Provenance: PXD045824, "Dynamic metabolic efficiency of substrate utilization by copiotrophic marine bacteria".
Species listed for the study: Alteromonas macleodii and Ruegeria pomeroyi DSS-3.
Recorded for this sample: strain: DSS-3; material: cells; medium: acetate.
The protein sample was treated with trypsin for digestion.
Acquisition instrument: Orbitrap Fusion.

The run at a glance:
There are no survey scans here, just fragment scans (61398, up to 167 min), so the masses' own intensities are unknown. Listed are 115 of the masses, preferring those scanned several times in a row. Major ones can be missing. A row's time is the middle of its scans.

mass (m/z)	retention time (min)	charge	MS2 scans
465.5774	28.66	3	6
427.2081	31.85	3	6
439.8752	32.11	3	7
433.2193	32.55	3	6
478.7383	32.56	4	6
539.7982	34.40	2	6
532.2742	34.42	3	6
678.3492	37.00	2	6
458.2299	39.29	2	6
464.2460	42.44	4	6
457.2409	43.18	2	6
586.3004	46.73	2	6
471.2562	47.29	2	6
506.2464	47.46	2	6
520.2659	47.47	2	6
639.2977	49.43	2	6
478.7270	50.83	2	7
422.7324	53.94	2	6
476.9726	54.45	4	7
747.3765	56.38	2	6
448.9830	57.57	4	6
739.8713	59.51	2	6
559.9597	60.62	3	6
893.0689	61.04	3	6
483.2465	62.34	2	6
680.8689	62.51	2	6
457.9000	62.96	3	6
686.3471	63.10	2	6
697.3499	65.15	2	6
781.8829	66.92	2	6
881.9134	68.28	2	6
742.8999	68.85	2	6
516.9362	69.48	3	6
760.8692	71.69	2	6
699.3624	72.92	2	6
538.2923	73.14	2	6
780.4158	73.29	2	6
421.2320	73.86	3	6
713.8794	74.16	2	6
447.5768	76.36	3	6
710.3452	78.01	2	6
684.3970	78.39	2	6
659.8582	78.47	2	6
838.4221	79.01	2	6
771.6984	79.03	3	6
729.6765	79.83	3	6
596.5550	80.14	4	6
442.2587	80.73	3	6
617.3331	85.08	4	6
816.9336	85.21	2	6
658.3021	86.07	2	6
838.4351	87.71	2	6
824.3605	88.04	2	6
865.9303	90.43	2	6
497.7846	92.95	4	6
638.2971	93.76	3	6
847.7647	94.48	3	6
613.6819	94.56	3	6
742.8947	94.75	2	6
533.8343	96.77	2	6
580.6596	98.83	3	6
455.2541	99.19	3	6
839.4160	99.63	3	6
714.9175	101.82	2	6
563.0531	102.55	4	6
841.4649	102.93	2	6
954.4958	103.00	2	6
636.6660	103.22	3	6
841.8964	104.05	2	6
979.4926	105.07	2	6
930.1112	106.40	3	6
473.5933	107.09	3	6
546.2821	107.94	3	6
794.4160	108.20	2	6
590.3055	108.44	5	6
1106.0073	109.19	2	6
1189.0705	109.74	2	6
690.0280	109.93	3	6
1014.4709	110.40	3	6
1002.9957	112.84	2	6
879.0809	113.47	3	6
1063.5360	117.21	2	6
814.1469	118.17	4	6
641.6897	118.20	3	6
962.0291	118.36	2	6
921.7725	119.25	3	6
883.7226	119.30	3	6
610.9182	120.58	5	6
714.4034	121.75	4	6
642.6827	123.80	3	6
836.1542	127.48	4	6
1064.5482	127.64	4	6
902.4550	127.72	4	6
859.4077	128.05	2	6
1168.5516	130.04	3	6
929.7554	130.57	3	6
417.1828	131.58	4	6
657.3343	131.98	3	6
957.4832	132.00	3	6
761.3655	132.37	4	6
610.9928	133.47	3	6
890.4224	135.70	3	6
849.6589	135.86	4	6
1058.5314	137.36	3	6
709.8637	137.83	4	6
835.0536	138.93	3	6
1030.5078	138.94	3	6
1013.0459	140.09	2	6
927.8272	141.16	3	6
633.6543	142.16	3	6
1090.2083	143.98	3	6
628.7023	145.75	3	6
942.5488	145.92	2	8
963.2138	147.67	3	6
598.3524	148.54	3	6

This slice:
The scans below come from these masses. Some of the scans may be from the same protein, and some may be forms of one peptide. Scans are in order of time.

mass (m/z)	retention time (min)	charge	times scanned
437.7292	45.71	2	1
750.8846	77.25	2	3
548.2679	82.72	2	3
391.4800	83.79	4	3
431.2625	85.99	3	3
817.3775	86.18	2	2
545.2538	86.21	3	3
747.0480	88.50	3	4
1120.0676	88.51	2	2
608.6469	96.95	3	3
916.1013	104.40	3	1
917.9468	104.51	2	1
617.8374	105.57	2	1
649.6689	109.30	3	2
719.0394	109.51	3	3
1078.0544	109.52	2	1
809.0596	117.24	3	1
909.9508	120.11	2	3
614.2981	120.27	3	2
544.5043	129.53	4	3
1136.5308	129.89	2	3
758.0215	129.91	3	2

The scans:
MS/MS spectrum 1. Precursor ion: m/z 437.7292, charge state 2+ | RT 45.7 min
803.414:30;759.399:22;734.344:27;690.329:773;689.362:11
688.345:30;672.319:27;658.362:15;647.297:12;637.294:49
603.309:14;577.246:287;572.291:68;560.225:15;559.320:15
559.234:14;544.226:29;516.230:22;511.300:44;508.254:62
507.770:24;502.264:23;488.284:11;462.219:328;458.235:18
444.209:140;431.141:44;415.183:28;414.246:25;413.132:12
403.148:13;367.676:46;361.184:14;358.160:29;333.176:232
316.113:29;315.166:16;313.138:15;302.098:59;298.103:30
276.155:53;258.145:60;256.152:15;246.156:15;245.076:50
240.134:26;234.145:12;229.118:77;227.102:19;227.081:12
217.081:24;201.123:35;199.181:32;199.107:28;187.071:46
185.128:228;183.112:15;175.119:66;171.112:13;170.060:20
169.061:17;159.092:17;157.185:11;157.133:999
Ranking: {"AILDEGEK": "99%"}
Source protein: DNA gyrase subunit B (gyrB, Q5LWU8)
Peak labels: 276.155 [y_2+]; 333.176 [y_3+]; 462.219 [y_4+]; 577.246 [y_5+]; 690.329 [y_6+]; 803.414 [y_7+]; 185.128 [b_2+]; 258.145 [y_2-H2O+]; 315.166 [y_3-H2O+]; 444.209 [y_4-H2O+]; 559.234 [y_5-H2O+]; 560.225 [y_5-NH3+]; 672.319 [y_6-H2O+]; 157.133 [a_2+]; 169.061 [int(EG-H2O)]; 187.071 [int(EG)]; 201.123 [int(LD-CO)]; 217.081 [int(DE-CO)]; 229.118 [int(LD)]; 245.076 [int(DE)]; 298.103 [int(EGE-H2O)]; 302.098 [int(DEG)]; 316.113 [int(EGE)]; 358.160 [int(LDE)]; 415.183 [int(LDEG)]; 431.141 [int(DEGE)]

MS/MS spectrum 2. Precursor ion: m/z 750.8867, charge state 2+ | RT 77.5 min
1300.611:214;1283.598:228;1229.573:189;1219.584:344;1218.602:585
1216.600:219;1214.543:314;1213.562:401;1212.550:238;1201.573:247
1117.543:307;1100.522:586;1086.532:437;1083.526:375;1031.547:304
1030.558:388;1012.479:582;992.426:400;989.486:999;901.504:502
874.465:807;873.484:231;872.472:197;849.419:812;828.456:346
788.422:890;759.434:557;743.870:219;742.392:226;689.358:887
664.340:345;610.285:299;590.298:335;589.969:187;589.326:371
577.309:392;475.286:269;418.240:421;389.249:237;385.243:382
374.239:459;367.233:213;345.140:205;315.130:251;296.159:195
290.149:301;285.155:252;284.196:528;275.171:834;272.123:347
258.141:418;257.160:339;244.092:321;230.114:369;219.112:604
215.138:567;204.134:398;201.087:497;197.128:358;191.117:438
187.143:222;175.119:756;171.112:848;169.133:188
Ranking: {"LGNGEEIVGQDLTR": "99%"}
Source protein: DNA gyrase subunit B (gyrB, Q5LWU8)
Peak labels: 175.119 [y_1+]; 389.249 [y_3+]; 689.358 [y_6+]; 788.422 [y_7+]; 901.504 [y_8+]; 1030.558 [y_9+]; 1216.600 [y_11+]; 171.112 [b_2+]; 285.155 [b_3+]; 257.160 [a_3+]

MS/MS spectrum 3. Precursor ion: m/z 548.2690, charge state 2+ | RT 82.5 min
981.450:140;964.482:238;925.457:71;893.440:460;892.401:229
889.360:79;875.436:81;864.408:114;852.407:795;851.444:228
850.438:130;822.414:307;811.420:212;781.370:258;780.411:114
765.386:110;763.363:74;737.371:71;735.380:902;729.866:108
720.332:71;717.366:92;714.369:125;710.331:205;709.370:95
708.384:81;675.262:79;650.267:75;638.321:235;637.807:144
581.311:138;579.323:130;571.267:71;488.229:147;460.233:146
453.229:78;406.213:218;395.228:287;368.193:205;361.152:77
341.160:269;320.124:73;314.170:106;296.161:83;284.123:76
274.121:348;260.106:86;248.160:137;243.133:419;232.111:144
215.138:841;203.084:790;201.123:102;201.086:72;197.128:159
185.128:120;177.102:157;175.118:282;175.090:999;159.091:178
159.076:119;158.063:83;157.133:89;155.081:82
Ranking: {"MAASPGWFTK": "99%"}
Source protein: Adenosylhomocysteinase (ahcY, Q5LLR0)
Peak labels: 248.160 [y_2+]; 395.228 [y_3+]; 581.311 [y_4+]; 638.321 [y_5+]; 735.380 [y_6+]; 368.193 [y_6++]; 822.414 [y_7+]; 893.440 [y_8+]; 964.482 [y_9+]; 203.084 [b_2+]; 274.121 [b_3+]; 361.152 [b_4+]; 717.366 [y_6-H2O+]; 875.436 [y_8-H2O+]; 175.090 [a_2+]; 155.081 [int(PG)]; 159.076 [int(AS)]; 341.160 [int(PGW)]; 488.229 [int(PGWF)]; 159.091 [immonium W]

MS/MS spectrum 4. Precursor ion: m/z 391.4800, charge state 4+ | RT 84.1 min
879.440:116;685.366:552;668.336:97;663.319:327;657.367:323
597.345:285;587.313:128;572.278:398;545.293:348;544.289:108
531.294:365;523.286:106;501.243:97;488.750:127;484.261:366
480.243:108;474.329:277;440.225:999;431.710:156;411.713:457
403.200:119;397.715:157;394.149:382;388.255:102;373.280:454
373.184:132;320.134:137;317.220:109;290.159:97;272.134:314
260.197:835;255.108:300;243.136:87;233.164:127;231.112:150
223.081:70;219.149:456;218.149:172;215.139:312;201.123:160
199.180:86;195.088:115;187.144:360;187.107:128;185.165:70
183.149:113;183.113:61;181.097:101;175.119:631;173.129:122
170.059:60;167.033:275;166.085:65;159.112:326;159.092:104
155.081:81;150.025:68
Ranking: {"DRTQAIHGPLTLLK": "99%"}
Source protein: DNA gyrase subunit B (gyrB, Q5LWU8)
Peak labels: 260.197 [y_2+]; 373.280 [y_3+]; 187.144 [y_3++]; 474.329 [y_4+]; 272.134 [b_2+]; 373.184 [b_3+]; 501.243 [b_4+]; 572.278 [b_5+]; 685.366 [b_6+]; 411.713 [b_7++]; 879.440 [b_8+]; 440.225 [b_8++]; 488.750 [b_9++]; 545.293 [b_10++]; 255.108 [b_2-NH3+]; 668.336 [b_6-NH3+]; 403.200 [b_7-NH3++]; 431.710 [b_8-NH3++]; 480.243 [b_9-NH3++]; 657.367 [a_6+]; 155.081 [int(GP)]; 195.088 [int(HG)]; 215.139 [int(LT)]

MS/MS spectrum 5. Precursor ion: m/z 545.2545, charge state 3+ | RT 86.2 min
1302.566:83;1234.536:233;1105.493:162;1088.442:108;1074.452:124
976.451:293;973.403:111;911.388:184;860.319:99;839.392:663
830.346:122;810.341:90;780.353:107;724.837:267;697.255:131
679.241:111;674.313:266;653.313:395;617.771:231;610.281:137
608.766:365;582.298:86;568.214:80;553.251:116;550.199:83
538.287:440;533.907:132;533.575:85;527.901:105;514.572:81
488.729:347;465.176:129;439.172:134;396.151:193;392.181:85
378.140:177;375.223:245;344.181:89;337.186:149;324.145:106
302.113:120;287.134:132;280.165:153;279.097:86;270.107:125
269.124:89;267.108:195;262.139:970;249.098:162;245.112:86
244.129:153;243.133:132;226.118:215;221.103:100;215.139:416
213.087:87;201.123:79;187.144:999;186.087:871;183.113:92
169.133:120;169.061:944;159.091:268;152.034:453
Ranking: {"GQTLEEHWDYLDK": "99%"}
Source protein: Adenosylhomocysteinase (ahcY, Q5LLR0)
Peak labels: 262.139 [y_2+]; 375.223 [y_3+]; 538.287 [y_4+]; 653.313 [y_5+]; 839.392 [y_6+]; 976.451 [y_7+]; 488.729 [y_7++]; 1105.493 [y_8+]; 553.251 [y_8++]; 1234.536 [y_9+]; 617.771 [y_9++]; 674.313 [y_10++]; 724.837 [y_11++]; 186.087 [b_2+]; 287.134 [b_3+]; 244.129 [y_2-H2O+]; 245.112 [y_2-NH3+]; 608.766 [y_9-H2O++]; 780.353 [y_12-NH3++]; 169.061 [b_2-NH3+]; 269.124 [b_3-H2O+]; 270.107 [b_3-NH3+]; 187.144 [int(TL-CO)]; 215.139 [int(TL)]; 243.133 [int(LE)]; 249.098 [int(EH-H2O)]; 267.108 [int(EH)]; 279.097 [int(DY)]; 302.113 [int(WD)]; 324.145 [int(HW)]; 344.181 [int(TLE)]; 378.140 [int(EEH-H2O)]; 392.181 [int(DYL)]; 396.151 [int(EEH)]; 439.172 [int(HWD)]; 465.176 [int(WDY)]; 568.214 [int(EHWD)]; 159.091 [immonium W]

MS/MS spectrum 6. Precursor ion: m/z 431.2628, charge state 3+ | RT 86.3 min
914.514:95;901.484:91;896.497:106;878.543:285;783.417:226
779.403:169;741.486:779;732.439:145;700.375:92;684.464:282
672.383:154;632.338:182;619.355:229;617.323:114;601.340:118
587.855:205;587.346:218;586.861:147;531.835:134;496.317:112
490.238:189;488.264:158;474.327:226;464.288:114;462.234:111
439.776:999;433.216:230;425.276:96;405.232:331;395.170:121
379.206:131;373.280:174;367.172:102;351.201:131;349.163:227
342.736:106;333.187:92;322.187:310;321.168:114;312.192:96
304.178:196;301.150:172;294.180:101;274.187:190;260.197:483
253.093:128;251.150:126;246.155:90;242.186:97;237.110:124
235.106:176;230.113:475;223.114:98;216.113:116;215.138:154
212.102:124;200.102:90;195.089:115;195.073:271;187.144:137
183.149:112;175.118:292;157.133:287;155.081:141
Compared with scan 4, the neutral mass is about 271.12 Da lighter. The peaks in common include scan 4's y_2+, y_3+, y_3++ and y_4+. Shifted by that mass: scan 4's b_4+ to 230.113 (b_2+ here), b_5+ to 301.150 (b_3+ here).
Ranking: {"TQAIHGPLTLLK": "99%"}
Source protein: DNA gyrase subunit B (gyrB, Q5LWU8)
Peak labels: 260.197 [y_2+]; 373.280 [y_3+]; 187.144 [y_3++]; 474.327 [y_4+]; 684.464 [y_6+]; 342.736 [y_6++]; 741.486 [y_7+]; 878.543 [y_8+]; 439.776 [y_8++]; 496.317 [y_9++]; 531.835 [y_10++]; 230.113 [b_2+]; 301.150 [b_3+]; 242.186 [y_2-H2O+]; 586.861 [y_11-H2O++]; 587.346 [y_11-NH3++]; 212.102 [b_2-H2O+]; 901.484 [b_9-H2O+]; 155.081 [int(GP)]; 195.089 [int(HG)]; 200.102 [int(QA)]; 215.138 [int(LT)]; 251.150 [int(IH)]; 294.180 [int(PLT-H2O)]; 312.192 [int(PLT)]; 322.187 [int(AIH)]; 379.206 [int(AIHG)]; 425.276 [int(PLTL)]

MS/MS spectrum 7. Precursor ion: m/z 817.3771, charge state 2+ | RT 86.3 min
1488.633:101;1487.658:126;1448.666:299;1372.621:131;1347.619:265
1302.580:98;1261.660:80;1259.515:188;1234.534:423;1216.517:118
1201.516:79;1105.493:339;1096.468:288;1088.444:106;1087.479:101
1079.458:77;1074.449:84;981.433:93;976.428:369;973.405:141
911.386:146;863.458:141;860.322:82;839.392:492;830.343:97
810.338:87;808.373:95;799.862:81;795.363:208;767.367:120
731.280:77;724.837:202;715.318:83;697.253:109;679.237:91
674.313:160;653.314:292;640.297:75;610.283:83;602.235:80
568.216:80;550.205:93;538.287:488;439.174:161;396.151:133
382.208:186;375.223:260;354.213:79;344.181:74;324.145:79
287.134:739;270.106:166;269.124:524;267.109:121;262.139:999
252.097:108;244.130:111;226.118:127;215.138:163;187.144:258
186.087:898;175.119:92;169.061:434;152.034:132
The same neutral mass as scan 5, in a different charge state and at about the same time. The peaks in common include scan 5's y_3+, y_4+, y_5+, y_6+, y_8+, y_9+, y_10++ and y_11++.
Ranking: {"GQTLEEHWDYLDK": "99%"}
Source protein: Adenosylhomocysteinase (ahcY, Q5LLR0)
Peak labels: 262.139 [y_2+]; 375.223 [y_3+]; 538.287 [y_4+]; 653.314 [y_5+]; 839.392 [y_6+]; 1105.493 [y_8+]; 1234.534 [y_9+]; 1347.619 [y_10+]; 674.313 [y_10++]; 1448.666 [y_11+]; 724.837 [y_11++]; 186.087 [b_2+]; 287.134 [b_3+]; 795.363 [b_7+]; 981.433 [b_8+]; 1096.468 [b_9+]; 1372.621 [b_11+]; 244.130 [y_2-H2O+]; 1087.479 [y_8-H2O+]; 1216.517 [y_9-H2O+]; 169.061 [b_2-NH3+]; 269.124 [b_3-H2O+]; 270.106 [b_3-NH3+]; 382.208 [b_4-H2O+]; 640.297 [b_6-H2O+]; 767.367 [a_7+]; 808.373 [parent-H2O++]; 187.144 [int(TL-CO)]; 215.138 [int(TL)]; 267.109 [int(EH)]; 324.145 [int(HW)]; 344.181 [int(TLE)]; 396.151 [int(EEH)]; 439.174 [int(HWD)]; 568.216 [int(EHWD)]; 602.235 [int(HWDY)]

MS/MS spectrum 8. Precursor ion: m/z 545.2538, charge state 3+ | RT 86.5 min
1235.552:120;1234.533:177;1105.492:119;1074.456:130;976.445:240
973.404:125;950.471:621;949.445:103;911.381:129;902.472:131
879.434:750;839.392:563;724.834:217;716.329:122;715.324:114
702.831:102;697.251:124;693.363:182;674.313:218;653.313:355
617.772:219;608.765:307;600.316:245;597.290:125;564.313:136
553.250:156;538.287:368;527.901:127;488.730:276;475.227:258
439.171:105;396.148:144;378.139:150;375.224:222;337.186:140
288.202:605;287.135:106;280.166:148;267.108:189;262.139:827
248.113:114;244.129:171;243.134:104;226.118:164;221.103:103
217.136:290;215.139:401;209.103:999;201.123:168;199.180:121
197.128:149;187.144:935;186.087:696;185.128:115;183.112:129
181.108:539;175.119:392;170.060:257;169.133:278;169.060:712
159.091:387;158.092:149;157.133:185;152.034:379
Same neutral mass as scan 7, in a different charge state and at about the same time. The peaks in common include that scan's y_3+, y_4+, y_5+, y_6+, y_8+, y_9+, y_10++ and y_11++.
Ranking: {"GQTLEEHWDYLDK": "99%"}
Source protein: Adenosylhomocysteinase (ahcY, Q5LLR0)
Peak labels: 262.139 [y_2+]; 375.224 [y_3+]; 538.287 [y_4+]; 653.313 [y_5+]; 839.392 [y_6+]; 976.445 [y_7+]; 488.730 [y_7++]; 1105.492 [y_8+]; 553.250 [y_8++]; 1234.533 [y_9+]; 617.772 [y_9++]; 674.313 [y_10++]; 724.834 [y_11++]; 186.087 [b_2+]; 287.135 [b_3+]; 244.129 [y_2-H2O+]; 608.765 [y_9-H2O++]; 716.329 [y_11-NH3++]; 169.060 [b_2-NH3+]; 158.092 [a_2+]; 378.139 [int(EEH-H2O)]; 396.148 [int(EEH)]; 439.171 [int(HWD)]; 159.091 [immonium W]

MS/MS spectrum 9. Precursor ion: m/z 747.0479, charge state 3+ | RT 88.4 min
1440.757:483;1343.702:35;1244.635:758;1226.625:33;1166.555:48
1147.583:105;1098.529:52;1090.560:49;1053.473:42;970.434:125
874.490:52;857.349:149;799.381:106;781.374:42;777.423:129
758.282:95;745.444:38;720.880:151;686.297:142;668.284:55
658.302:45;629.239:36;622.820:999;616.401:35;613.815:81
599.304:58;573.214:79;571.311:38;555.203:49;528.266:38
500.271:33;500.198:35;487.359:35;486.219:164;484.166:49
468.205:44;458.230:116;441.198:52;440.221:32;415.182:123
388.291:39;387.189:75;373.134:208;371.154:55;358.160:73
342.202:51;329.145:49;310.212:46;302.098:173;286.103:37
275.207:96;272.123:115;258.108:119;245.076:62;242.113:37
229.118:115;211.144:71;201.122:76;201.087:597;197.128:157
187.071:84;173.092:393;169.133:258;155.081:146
Ranking: {"AEAGEDIIPVPGSEEEEVIKK": "99%"}
Source protein: Adenosylhomocysteinase (ahcY, Q5LLR0)
Peak labels: 275.207 [y_2+]; 388.291 [y_3+]; 487.359 [y_4+]; 616.401 [y_5+]; 745.444 [y_6+]; 874.490 [y_7+]; 1090.560 [y_9+]; 1147.583 [y_10+]; 1244.635 [y_11+]; 622.820 [y_11++]; 1343.702 [y_12+]; 1440.757 [y_13+]; 720.880 [y_13++]; 777.423 [y_14++]; 201.087 [b_2+]; 272.123 [b_3+]; 329.145 [b_4+]; 573.214 [b_6+]; 686.297 [b_7+]; 799.381 [b_8+]; 1226.625 [y_11-H2O+]; 613.815 [y_11-H2O++]; 555.203 [b_6-H2O+]; 668.284 [b_7-H2O+]; 781.374 [b_8-H2O+]; 173.092 [a_2+]; 658.302 [a_7+]; 155.081 [int(PG)]; 169.133 [int(PV-CO)]; 187.071 [int(GE)]; 197.128 [int(PV)]; 201.122 [int(DI-CO)]; 211.144 [int(IP)]; 229.118 [int(DI)]; 242.113 [int(PGS)]; 245.076 [int(ED)]; 258.108 [int(EAG)]; 302.098 [int(GED)]; 310.212 [int(IPV)]; 342.202 [int(DII)]; 358.160 [int(EDI)]; 371.154 [int(PGSE)]; 373.134 [int(AGED)]; 415.182 [int(GEDI)]; 500.198 [int(PGSEE)]; 629.239 [int(PGSEEE)]

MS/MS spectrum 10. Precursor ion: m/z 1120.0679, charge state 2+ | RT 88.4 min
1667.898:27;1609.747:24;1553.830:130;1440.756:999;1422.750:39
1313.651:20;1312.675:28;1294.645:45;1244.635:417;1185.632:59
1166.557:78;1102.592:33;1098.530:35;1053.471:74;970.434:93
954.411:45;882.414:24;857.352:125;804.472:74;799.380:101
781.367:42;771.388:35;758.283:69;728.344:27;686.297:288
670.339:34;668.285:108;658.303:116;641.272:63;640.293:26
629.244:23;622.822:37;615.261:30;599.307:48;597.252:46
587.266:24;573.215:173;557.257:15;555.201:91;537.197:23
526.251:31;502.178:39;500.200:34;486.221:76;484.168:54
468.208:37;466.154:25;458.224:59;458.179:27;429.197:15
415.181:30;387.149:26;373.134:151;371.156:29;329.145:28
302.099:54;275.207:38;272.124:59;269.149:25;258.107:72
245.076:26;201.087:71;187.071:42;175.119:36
Same neutral mass as scan 9, at another charge and at about the same time. The peaks in common include that scan's b_4+, b_6+, b_7+, b_8+, y_2+, y_11+, y_11++ and y_13+.
Ranking: {"AEAGEDIIPVPGSEEEEVIKK": "90%"}
Source protein: Adenosylhomocysteinase (ahcY, Q5LLR0)
Peak labels: 275.207 [y_2+]; 1244.635 [y_11+]; 622.822 [y_11++]; 1440.756 [y_13+]; 1553.830 [y_14+]; 201.087 [b_2+]; 272.124 [b_3+]; 329.145 [b_4+]; 573.215 [b_6+]; 686.297 [b_7+]; 799.380 [b_8+]; 1422.750 [y_13-H2O+]; 555.201 [b_6-H2O+]; 668.285 [b_7-H2O+]; 781.367 [b_8-H2O+]; 658.303 [a_7+]; 771.388 [a_8+]; 187.071 [int(GE)]; 245.076 [int(ED)]; 258.107 [int(EAG)]; 302.099 [int(GED)]; 371.156 [int(PGSE)]; 373.134 [int(AGED)]; 387.149 [int(EAGE)]; 415.181 [int(GEDI)]; 500.200 [int(PGSEE)]; 629.244 [int(PGSEEE)]

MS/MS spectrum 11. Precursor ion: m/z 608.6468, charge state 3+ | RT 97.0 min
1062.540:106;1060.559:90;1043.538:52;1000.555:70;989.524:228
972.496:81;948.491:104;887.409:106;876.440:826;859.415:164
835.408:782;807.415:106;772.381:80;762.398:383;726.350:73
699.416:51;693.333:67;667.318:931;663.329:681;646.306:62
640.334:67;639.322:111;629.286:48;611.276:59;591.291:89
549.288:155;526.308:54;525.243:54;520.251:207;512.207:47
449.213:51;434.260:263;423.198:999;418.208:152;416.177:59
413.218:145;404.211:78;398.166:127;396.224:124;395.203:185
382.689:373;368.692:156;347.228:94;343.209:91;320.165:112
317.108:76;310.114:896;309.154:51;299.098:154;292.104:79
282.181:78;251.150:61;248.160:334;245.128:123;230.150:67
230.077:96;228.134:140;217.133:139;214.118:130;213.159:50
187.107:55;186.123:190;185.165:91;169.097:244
Ranking: {"DGHLPFPAINVNDSVTK": "99%"}
Source protein: Adenosylhomocysteinase (ahcY, Q5LLR0)
Peak labels: 248.160 [y_2+]; 347.228 [y_3+]; 434.260 [y_4+]; 549.288 [y_5+]; 663.329 [y_6+]; 762.398 [y_7+]; 876.440 [y_8+]; 989.524 [y_9+]; 1060.559 [y_10+]; 310.114 [b_3+]; 423.198 [b_4+]; 520.251 [b_5+]; 667.318 [b_6+]; 382.689 [b_7++]; 835.408 [b_8+]; 418.208 [b_8++]; 948.491 [b_9+]; 1062.540 [b_10+]; 230.150 [y_2-H2O+]; 646.306 [y_6-NH3+]; 859.415 [y_8-NH3+]; 972.496 [y_9-NH3+]; 1043.538 [y_10-NH3+]; 292.104 [b_3-H2O+]; 395.203 [a_4+]; 639.322 [a_6+]; 807.415 [a_8+]; 169.097 [int(PA)]; 186.123 [int(NV-CO)]; 187.107 [int(SV)]; 214.118 [int(NV)]; 217.133 [int(PF-CO)]; 228.134 [int(IN)]; 230.077 [int(ND)]; 245.128 [int(PF)]; 251.150 [int(HL)]; 282.181 [int(PAI)]; 299.098 [int(NDS-H2O)]; 317.108 [int(NDS)]; 396.224 [int(PAIN)]; 413.218 [int(PFPA)]; 416.177 [int(VNDS)]

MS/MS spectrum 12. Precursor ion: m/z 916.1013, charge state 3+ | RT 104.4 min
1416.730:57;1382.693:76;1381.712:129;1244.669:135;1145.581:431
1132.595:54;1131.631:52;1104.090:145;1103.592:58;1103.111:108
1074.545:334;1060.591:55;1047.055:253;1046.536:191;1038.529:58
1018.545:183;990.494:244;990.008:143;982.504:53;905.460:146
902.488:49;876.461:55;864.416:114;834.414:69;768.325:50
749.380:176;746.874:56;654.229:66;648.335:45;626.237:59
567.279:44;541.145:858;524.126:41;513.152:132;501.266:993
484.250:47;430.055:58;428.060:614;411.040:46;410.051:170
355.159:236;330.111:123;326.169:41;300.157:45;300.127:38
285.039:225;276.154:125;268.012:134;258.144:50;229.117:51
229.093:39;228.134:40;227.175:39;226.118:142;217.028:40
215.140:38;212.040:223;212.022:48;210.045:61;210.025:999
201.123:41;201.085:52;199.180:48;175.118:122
Ranking: none found

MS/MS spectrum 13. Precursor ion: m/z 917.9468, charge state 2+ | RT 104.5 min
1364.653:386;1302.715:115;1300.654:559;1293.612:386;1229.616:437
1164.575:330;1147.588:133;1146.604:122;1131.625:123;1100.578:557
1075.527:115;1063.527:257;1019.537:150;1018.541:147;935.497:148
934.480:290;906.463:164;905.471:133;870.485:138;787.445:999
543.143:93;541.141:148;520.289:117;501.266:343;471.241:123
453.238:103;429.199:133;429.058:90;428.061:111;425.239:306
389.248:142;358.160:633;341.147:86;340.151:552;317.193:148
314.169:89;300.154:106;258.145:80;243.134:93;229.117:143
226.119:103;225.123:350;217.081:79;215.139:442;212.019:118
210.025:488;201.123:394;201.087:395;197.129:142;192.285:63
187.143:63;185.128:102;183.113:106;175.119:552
Ranking: {"ELDIAETEM(ox)PGLMTLR": "99%"}
Source protein: Adenosylhomocysteinase (ahcY, Q5LLR0)
Peak labels: 175.119 [y_1+]; 389.248 [y_3+]; 520.289 [y_4+]; 787.445 [y_7+]; 934.480 [y_8+]; 1063.527 [y_9+]; 1164.575 [y_10+]; 1293.612 [y_11+]; 1364.653 [y_12+]; 243.134 [b_2+]; 358.160 [b_3+]; 471.241 [b_4+]; 870.485 [y_8-CH4SO+]; 1100.578 [y_10-CH4SO+]; 1229.616 [y_11-CH4SO+]; 1300.654 [y_12-CH4SO+]; 225.123 [b_2-H2O+]; 340.151 [b_3-H2O+]; 453.238 [b_4-H2O+]; 215.139 [a_2+]; 185.128 [int(IA)]; 201.087 [int(AE)]; 201.123 [int(LD-CO)]; 229.117 [int(LD)]; 300.154 [int(DIA)]; 314.169 [int(IAE)]; 429.199 [int(DIAE)]

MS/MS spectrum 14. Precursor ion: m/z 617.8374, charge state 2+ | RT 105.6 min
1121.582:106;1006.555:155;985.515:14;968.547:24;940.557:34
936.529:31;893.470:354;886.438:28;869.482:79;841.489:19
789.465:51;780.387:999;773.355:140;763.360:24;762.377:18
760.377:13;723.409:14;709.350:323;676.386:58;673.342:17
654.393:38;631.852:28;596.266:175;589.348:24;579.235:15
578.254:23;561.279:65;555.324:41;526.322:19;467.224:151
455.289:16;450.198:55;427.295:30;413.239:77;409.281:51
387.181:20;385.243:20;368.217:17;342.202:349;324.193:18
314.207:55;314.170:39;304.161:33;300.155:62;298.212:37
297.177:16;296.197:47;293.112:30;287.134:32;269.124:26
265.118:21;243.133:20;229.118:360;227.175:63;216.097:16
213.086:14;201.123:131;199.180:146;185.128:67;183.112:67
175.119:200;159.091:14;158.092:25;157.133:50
Ranking: {"LDLIALEYER": "99%"}
Source protein: DNA gyrase subunit B (gyrB, Q5LWU8)
Peak labels: 175.119 [y_1+]; 304.161 [y_2+]; 467.224 [y_3+]; 596.266 [y_4+]; 709.350 [y_5+]; 780.387 [y_6+]; 893.470 [y_7+]; 1006.555 [y_8+]; 1121.582 [y_9+]; 229.118 [b_2+]; 342.202 [b_3+]; 455.289 [b_4+]; 526.322 [b_5+]; 158.092 [y_1-NH3+]; 287.134 [y_2-NH3+]; 450.198 [y_3-NH3+]; 578.254 [y_4-H2O+]; 579.235 [y_4-NH3+]; 762.377 [y_6-H2O+]; 763.360 [y_6-NH3+]; 324.193 [b_3-H2O+]; 201.123 [a_2+]; 314.207 [a_3+]; 157.133 [int(IA-CO)]; 185.128 [int(IA)]; 199.180 [int(LI-CO)]; 227.175 [int(LI)]; 243.133 [int(LE)]; 265.118 [int(EY-CO)]; 293.112 [int(EY)]; 298.212 [int(LIA)]; 314.170 [int(ALE)]; 413.239 [int(DLIA)]
Likely co-fragmented peptide: ARDVLVSQVLPDWAER [z=3] - 555.324 [b_5+]; 561.279 [y_4+]; 654.393 [b_6+]; 773.355 [y_6+]; 869.482 [b_8+]; 886.438 [y_7+]; 968.547 [b_9+]

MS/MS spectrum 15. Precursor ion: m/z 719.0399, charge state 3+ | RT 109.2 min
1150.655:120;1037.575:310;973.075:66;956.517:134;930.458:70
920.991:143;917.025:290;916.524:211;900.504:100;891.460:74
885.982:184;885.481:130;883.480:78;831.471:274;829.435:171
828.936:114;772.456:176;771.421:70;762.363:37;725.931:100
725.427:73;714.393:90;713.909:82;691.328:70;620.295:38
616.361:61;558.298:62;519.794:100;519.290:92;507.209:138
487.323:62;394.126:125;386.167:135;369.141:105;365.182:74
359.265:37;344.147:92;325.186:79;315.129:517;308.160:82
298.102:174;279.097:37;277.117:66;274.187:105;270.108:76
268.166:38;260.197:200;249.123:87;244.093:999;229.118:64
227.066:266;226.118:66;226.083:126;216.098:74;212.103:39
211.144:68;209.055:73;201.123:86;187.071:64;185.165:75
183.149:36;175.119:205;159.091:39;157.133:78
Ranking: {"DQAALDDYLIHQGVEGAVLK": "99%"}
Source protein: DNA gyrase subunit B (gyrB, Q5LWU8)
Peak labels: 260.197 [y_2+]; 359.265 [y_3+]; 487.323 [y_5+]; 616.361 [y_6+]; 772.456 [y_8+]; 900.504 [y_9+]; 1037.575 [y_10+]; 519.290 [y_10++]; 1150.655 [y_11+]; 713.909 [y_13++]; 771.421 [y_14++]; 828.936 [y_15++]; 885.481 [y_16++]; 920.991 [y_17++]; 956.517 [y_18++]; 244.093 [b_2+]; 315.129 [b_3+]; 386.167 [b_4+]; 883.480 [y_9-NH3+]; 226.083 [b_2-H2O+]; 227.066 [b_2-NH3+]; 298.102 [b_3-NH3+]; 369.141 [b_4-NH3+]; 216.098 [a_2+]; 187.071 [int(EG)]; 201.123 [int(LD-CO)]; 229.118 [int(LD)]; 279.097 [int(DY)]; 344.147 [int(LDD)]; 394.126 [int(DDY)]; 507.209 [int(LDDY)]; 519.794 [y_10++ iso1]; 829.435 [y_15++ iso1]; 885.982 [y_16++ iso1]

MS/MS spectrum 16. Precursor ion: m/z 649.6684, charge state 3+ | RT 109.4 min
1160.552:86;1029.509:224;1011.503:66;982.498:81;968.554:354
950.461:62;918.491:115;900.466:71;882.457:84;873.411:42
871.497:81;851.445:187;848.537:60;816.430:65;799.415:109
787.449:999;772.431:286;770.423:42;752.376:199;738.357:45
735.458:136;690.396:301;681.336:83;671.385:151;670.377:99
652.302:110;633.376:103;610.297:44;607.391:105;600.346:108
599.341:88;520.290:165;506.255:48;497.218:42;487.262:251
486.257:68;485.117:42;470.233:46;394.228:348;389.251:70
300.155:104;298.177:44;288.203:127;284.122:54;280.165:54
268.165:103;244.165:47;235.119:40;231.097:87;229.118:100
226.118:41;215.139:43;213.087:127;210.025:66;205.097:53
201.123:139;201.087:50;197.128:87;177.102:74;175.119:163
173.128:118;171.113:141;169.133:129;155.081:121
Relative to scan 13, this peptide measures about 112.10 Da heavier. Shared peaks include scan 13's y_1+, y_3+, y_4+ and y_7+.
Ranking: {"KELDIAETEMPGLMTLR": "99%"}
Source protein: Adenosylhomocysteinase (ahcY, Q5LLR0)
Peak labels: 175.119 [y_1+]; 288.203 [y_2+]; 389.251 [y_3+]; 520.290 [y_4+]; 633.376 [y_5+]; 690.396 [y_6+]; 787.449 [y_7+]; 394.228 [y_7++]; 918.491 [y_8+]; 486.257 [b_4+]; 599.341 [b_5+]; 670.377 [b_6+]; 799.415 [b_7+]; 900.466 [b_8+]; 1029.509 [b_9+]; 1160.552 [b_10+]; 770.423 [y_7-NH3+]; 235.119 [b_4-NH3++]; 882.457 [b_8-H2O+]; 1011.503 [b_9-H2O+]; 506.255 [b_9-H2O++]; 155.081 [int(PG)]; 171.113 [int(GL)]; 197.128 [int(TL-H2O)]; 201.087 [int(AE)]; 201.123 [int(LD-CO)]; 213.087 [int(ET-H2O)]; 215.139 [int(TL)]; 229.118 [int(LD)]; 231.097 [int(ET)]; 268.165 [int(PGL)]; 300.155 [int(DIA)]

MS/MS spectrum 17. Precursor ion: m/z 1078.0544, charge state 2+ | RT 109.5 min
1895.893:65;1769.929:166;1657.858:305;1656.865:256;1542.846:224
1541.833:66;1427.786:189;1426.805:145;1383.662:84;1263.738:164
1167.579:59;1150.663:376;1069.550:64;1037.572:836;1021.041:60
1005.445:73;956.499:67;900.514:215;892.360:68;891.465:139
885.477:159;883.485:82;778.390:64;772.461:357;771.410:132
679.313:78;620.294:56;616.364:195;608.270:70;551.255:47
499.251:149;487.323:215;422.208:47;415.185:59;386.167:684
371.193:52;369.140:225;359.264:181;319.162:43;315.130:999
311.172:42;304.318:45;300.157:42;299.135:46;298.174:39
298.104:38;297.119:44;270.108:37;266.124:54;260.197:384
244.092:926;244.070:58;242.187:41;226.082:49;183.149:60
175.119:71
Same neutral mass as scan 15, in a different charge state and at about the same time. Recurring here: that scan's y_6+, y_8+, y_9+, y_10+, y_11+, y_14++, y_16++ and y_18++.
Ranking: {"DQAALDDYLIHQGVEGAVLK": "99%"}
Source protein: DNA gyrase subunit B (gyrB, Q5LWU8)
Peak labels: 260.197 [y_2+]; 359.264 [y_3+]; 487.323 [y_5+]; 616.364 [y_6+]; 772.461 [y_8+]; 900.514 [y_9+]; 1037.572 [y_10+]; 1150.663 [y_11+]; 1263.738 [y_12+]; 1426.805 [y_13+]; 1541.833 [y_14+]; 771.410 [y_14++]; 1656.865 [y_15+]; 1769.929 [y_16+]; 885.477 [y_16++]; 956.499 [y_18++]; 244.092 [b_2+]; 315.130 [b_3+]; 386.167 [b_4+]; 499.251 [b_5+]; 892.360 [b_8+]; 1005.445 [b_9+]; 1383.662 [b_12+]; 1895.893 [b_18+]; 242.187 [y_2-H2O+]; 883.485 [y_9-NH3+]; 226.082 [b_2-H2O+]; 297.119 [b_3-H2O+]; 298.104 [b_3-NH3+]; 369.140 [b_4-NH3+]; 1069.550 [parent-NH3++]; 266.124 [int(HQ)]; 300.157 [int(ALD)]; 371.193 [int(AALD)]; 1657.858 [y_15+ iso1]

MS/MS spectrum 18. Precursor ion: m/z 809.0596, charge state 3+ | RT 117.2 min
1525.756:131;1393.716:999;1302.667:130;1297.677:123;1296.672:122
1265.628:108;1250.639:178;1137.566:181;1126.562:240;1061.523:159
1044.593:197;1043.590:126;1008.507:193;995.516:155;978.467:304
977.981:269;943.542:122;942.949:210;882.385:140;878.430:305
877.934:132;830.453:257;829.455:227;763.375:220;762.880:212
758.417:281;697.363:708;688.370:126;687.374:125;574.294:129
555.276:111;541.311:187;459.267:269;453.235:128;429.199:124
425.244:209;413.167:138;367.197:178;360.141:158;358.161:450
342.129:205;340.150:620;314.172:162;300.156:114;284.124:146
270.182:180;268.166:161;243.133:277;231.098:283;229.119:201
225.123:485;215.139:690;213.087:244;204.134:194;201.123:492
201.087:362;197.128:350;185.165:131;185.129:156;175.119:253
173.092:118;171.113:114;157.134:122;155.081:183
Ranking: {"ELDIAETEMPGLMTLREEYGK": "99%"}
Source protein: Adenosylhomocysteinase (ahcY, Q5LLR0)
Peak labels: 204.134 [y_2+]; 367.197 [y_3+]; 995.516 [y_8+]; 1126.562 [y_9+]; 1296.672 [y_11+]; 1393.716 [y_12+]; 697.363 [y_12++]; 762.880 [y_13++]; 877.934 [y_15++]; 977.981 [y_17++]; 243.133 [b_2+]; 358.161 [b_3+]; 763.375 [y_6-H2O+]; 555.276 [y_9-NH3++]; 225.123 [b_2-H2O+]; 340.150 [b_3-H2O+]; 453.235 [b_4-H2O+]; 215.139 [a_2+]; 155.081 [int(PG)]; 157.134 [int(IA-CO)]; 171.113 [int(GL)]; 185.129 [int(IA)]; 201.123 [int(LD-CO)]; 213.087 [int(ET-H2O)]; 229.119 [int(LD)]; 231.098 [int(ET)]; 268.166 [int(PGL)]; 300.156 [int(DIA)]; 342.129 [int(ETE-H2O)]; 360.141 [int(ETE)]; 429.199 [int(DIAE)]; 1297.677 [y_11+ iso1]
Likely co-fragmented peptide: EAIEETLAALDGGGLR [z=2] - 175.119 [y_1+]; 201.087 [b_2+]; 314.172 [b_3+]; 459.267 [y_5+]; 574.294 [y_6+]; 687.374 [y_7+]; 758.417 [y_8+]; 829.455 [y_9+]; 1043.590 [y_11+]

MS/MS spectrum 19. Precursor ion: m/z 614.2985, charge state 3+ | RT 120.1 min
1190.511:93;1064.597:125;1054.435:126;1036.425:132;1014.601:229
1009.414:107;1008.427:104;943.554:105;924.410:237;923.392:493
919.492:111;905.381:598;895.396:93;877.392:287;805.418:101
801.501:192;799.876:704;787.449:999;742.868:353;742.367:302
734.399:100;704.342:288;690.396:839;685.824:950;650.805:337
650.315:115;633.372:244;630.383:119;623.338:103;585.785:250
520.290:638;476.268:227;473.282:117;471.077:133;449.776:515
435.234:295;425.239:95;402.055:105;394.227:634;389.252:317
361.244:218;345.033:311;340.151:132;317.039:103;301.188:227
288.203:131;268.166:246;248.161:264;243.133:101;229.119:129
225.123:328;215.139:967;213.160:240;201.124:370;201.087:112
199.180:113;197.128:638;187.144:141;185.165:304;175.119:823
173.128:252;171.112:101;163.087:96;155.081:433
Relative to scan 13, this peptide measures about 5.99 Da heavier. Shared peaks include scan 13's b_2+, y_1+, y_3+, y_4+ and y_7+.
Ranking: {"ELDIAETEMPGLMTLR and a sodium ion in place of a proton (+21.982 Da), position not fixed by the fragments": "90%"}
Source protein: Adenosylhomocysteinase (ahcY, Q5LLR0)
Peak labels: 175.119 [y_1+]; 288.203 [y_2+]; 389.252 [y_3+]; 520.290 [y_4+]; 633.372 [y_5+]; 690.396 [y_6+]; 787.449 [y_7+]; 394.227 [y_7++]; 585.785 [y_10++]; 685.824 [y_12++]; 742.367 [y_13++]; 799.876 [y_14++]; 243.133 [b_2+]; 923.392 [b_8+]; 1054.435 [b_9+]; 225.123 [b_2-H2O+]; 340.151 [b_3-H2O+]; 905.381 [b_8-H2O+]; 1036.425 [b_9-H2O+]; 1190.511 [b_11-H2O+]; 215.139 [a_2+]; 895.396 [a_8+]; 155.081 [int(PG)]; 171.112 [int(GL)]; 201.087 [int(AE)]; 201.124 [int(LD-CO)]; 229.119 [int(LD)]; 268.166 [int(PGL)]; 742.868 [y_13++ iso1]

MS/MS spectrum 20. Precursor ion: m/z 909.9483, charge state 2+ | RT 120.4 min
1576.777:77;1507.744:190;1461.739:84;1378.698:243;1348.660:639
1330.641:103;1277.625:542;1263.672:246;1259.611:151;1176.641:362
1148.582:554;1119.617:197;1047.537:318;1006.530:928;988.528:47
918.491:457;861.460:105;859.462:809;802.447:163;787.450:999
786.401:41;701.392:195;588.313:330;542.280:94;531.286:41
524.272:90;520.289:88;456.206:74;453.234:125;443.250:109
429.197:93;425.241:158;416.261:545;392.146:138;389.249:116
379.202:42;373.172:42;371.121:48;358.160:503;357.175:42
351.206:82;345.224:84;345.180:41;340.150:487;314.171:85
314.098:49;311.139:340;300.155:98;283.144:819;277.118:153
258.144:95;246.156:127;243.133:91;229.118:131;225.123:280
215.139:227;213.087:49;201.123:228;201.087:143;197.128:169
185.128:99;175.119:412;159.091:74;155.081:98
Against scan 13, this peptide measures about 16.00 Da lighter. Shared peaks include scan 13's b_2+, b_3+, y_1+, y_3+, y_4+ and y_7+. Moved by the same mass: that scan's y_8+ to 918.491, y_9+ to 1047.537, y_10+ to 1148.582, y_11+ to 1277.625, y_12+ to 1348.660.
Ranking: {"ELDIAETEMPGLMTLR": "99%"}
Source protein: Adenosylhomocysteinase (ahcY, Q5LLR0)
Peak labels: 175.119 [y_1+]; 389.249 [y_3+]; 520.289 [y_4+]; 787.450 [y_7+]; 918.491 [y_8+]; 1047.537 [y_9+]; 524.272 [y_9++]; 1148.582 [y_10+]; 1277.625 [y_11+]; 1348.660 [y_12+]; 1461.739 [y_13+]; 1576.777 [y_14+]; 243.133 [b_2+]; 358.160 [b_3+]; 542.280 [b_5+]; 1259.611 [y_11-H2O+]; 1330.641 [y_12-H2O+]; 225.123 [b_2-H2O+]; 340.150 [b_3-H2O+]; 453.234 [b_4-H2O+]; 215.139 [a_2+]; 155.081 [int(PG)]; 185.128 [int(IA)]; 201.087 [int(AE)]; 201.123 [int(LD-CO)]; 229.118 [int(LD)]; 300.155 [int(DIA)]; 314.171 [int(IAE)]; 429.197 [int(DIAE)]

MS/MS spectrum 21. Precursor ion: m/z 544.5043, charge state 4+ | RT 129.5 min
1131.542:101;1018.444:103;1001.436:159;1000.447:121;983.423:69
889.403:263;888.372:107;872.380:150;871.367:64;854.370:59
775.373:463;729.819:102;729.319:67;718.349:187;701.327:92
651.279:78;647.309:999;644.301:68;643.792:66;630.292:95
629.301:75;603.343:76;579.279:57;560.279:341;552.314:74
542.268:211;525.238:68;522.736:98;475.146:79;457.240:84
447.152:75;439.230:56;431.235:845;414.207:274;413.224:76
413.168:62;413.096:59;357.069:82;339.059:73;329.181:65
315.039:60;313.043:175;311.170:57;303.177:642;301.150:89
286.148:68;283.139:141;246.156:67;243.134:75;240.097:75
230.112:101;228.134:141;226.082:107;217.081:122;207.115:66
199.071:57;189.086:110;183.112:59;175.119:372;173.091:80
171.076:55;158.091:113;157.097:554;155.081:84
Ranking: unidentified

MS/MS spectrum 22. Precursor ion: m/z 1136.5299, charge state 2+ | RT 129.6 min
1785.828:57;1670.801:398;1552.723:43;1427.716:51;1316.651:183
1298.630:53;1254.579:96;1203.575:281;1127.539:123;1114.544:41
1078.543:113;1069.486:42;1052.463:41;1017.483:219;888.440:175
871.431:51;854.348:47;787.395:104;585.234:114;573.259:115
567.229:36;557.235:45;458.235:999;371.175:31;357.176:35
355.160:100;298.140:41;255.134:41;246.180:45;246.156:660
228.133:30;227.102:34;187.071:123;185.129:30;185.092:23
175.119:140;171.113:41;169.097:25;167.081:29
Ranking: {"GLGEMNPEQLWETTLDPDAR": "99%"}
Source protein: DNA gyrase subunit B (gyrB, Q5LWU8)
Peak labels: 175.119 [y_1+]; 246.156 [y_2+]; 458.235 [y_4+]; 573.259 [y_5+]; 787.395 [y_7+]; 888.440 [y_8+]; 1017.483 [y_9+]; 1316.651 [y_11+]; 1670.801 [y_14+]; 171.113 [b_2+]; 228.133 [b_3+]; 357.176 [b_4+]; 1069.486 [b_10+]; 1298.630 [y_11-H2O+]; 585.234 [b_6-NH3+]; 1052.463 [b_10-NH3+]; 187.071 [int(GE)]; 227.102 [int(PE)]; 355.160 [int(PEQ)]

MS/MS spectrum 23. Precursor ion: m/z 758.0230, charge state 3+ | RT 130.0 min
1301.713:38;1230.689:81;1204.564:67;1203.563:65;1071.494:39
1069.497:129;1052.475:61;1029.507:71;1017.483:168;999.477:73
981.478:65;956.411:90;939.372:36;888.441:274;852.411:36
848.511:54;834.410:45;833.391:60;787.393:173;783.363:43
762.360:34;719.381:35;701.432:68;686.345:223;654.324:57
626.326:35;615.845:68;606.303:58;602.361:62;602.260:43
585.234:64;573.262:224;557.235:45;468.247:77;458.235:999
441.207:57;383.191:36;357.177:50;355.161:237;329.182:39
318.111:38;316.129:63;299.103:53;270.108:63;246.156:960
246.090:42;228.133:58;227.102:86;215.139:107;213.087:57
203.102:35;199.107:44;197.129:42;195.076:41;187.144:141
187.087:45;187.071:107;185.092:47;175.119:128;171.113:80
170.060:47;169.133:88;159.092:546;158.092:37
The same neutral mass as scan 22, at another charge and at about the same time. Shared peaks include scan 22's b_10+, y_1+, y_2+, y_4+, y_5+, y_7+, y_8+ and y_9+.
Ranking: {"GLGEMNPEQLWETTLDPDAR": "99%"}
Source protein: DNA gyrase subunit B (gyrB, Q5LWU8)
Peak labels: 175.119 [y_1+]; 246.156 [y_2+]; 458.235 [y_4+]; 573.262 [y_5+]; 686.345 [y_6+]; 787.393 [y_7+]; 888.441 [y_8+]; 1017.483 [y_9+]; 1203.563 [y_10+]; 171.113 [b_2+]; 228.133 [b_3+]; 357.177 [b_4+]; 602.260 [b_6+]; 956.411 [b_9+]; 1069.497 [b_10+]; 158.092 [y_1-NH3+]; 441.207 [y_4-NH3+]; 999.477 [y_9-H2O+]; 585.234 [b_6-NH3+]; 1052.475 [b_10-NH3+]; 329.182 [a_4+]; 185.092 [int(DP-CO)]; 187.071 [int(GE)]; 187.144 [int(TL-CO)]; 197.129 [int(TL-H2O)]; 199.107 [int(PE-CO)]; 203.102 [int(TT)]; 213.087 [int(DP)]; 215.139 [int(TL)]; 227.102 [int(PE)]; 246.090 [int(MN)]; 316.129 [int(WE)]; 318.111 [int(GEM)]; 355.161 [int(PEQ)]; 468.247 [int(PEQL)]; 654.324 [int(PEQLW)]; 783.363 [int(PEQLWE)]; 159.092 [immonium W]; 1204.564 [y_10+ iso1]

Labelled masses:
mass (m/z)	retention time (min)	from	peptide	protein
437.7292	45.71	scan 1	AILDEGEK	gyrB
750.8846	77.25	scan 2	LGNGEEIVGQDLTR	gyrB
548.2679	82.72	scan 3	MAASPGWFTK	ahcY
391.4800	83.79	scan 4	DRTQAIHGPLTLLK	gyrB
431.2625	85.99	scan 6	TQAIHGPLTLLK	gyrB
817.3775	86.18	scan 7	GQTLEEHWDYLDK	ahcY
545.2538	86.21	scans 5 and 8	GQTLEEHWDYLDK	ahcY
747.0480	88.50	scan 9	AEAGEDIIPVPGSEEEEVIKK	ahcY
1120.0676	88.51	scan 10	AEAGEDIIPVPGSEEEEVIKK	ahcY
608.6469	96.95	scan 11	DGHLPFPAINVNDSVTK	ahcY
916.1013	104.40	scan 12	unlabelled	-
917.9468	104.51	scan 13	ELDIAETEM(ox)PGLMTLR	ahcY
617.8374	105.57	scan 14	LDLIALEYER	gyrB
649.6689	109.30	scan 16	KELDIAETEMPGLMTLR	ahcY
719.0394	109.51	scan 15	DQAALDDYLIHQGVEGAVLK	gyrB
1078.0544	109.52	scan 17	DQAALDDYLIHQGVEGAVLK	gyrB
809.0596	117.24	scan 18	ELDIAETEMPGLMTLREEYGK	ahcY
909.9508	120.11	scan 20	ELDIAETEMPGLMTLR	ahcY
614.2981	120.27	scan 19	ELDIAETEMPGLMTLR, carrying a sodium ion in place of a proton (+21.982 Da) at an undetermined site	ahcY
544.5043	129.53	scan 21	unlabelled	-
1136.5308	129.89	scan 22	GLGEMNPEQLWETTLDPDAR	gyrB
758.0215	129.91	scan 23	GLGEMNPEQLWETTLDPDAR	gyrB

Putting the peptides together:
- Scans 1, 2, 4, 6, 14, 15, 17, 22 and 23: 7 peptides of DNA gyrase subunit B (gyrB, Q5LWU8). These scans cover residues 556-589, 642-651, 712-733 and 742-761 of its 805 residues.
- Scans 3, 5, 7, 8, 9, 10, 11, 13, 16, 18, 19 and 20: 7 peptides of Adenosylhomocysteinase (ahcY, Q5LLR0). These scans cover residues 18-39, 102-114, 142-162, 168-177 and 202-218 of its 462 residues.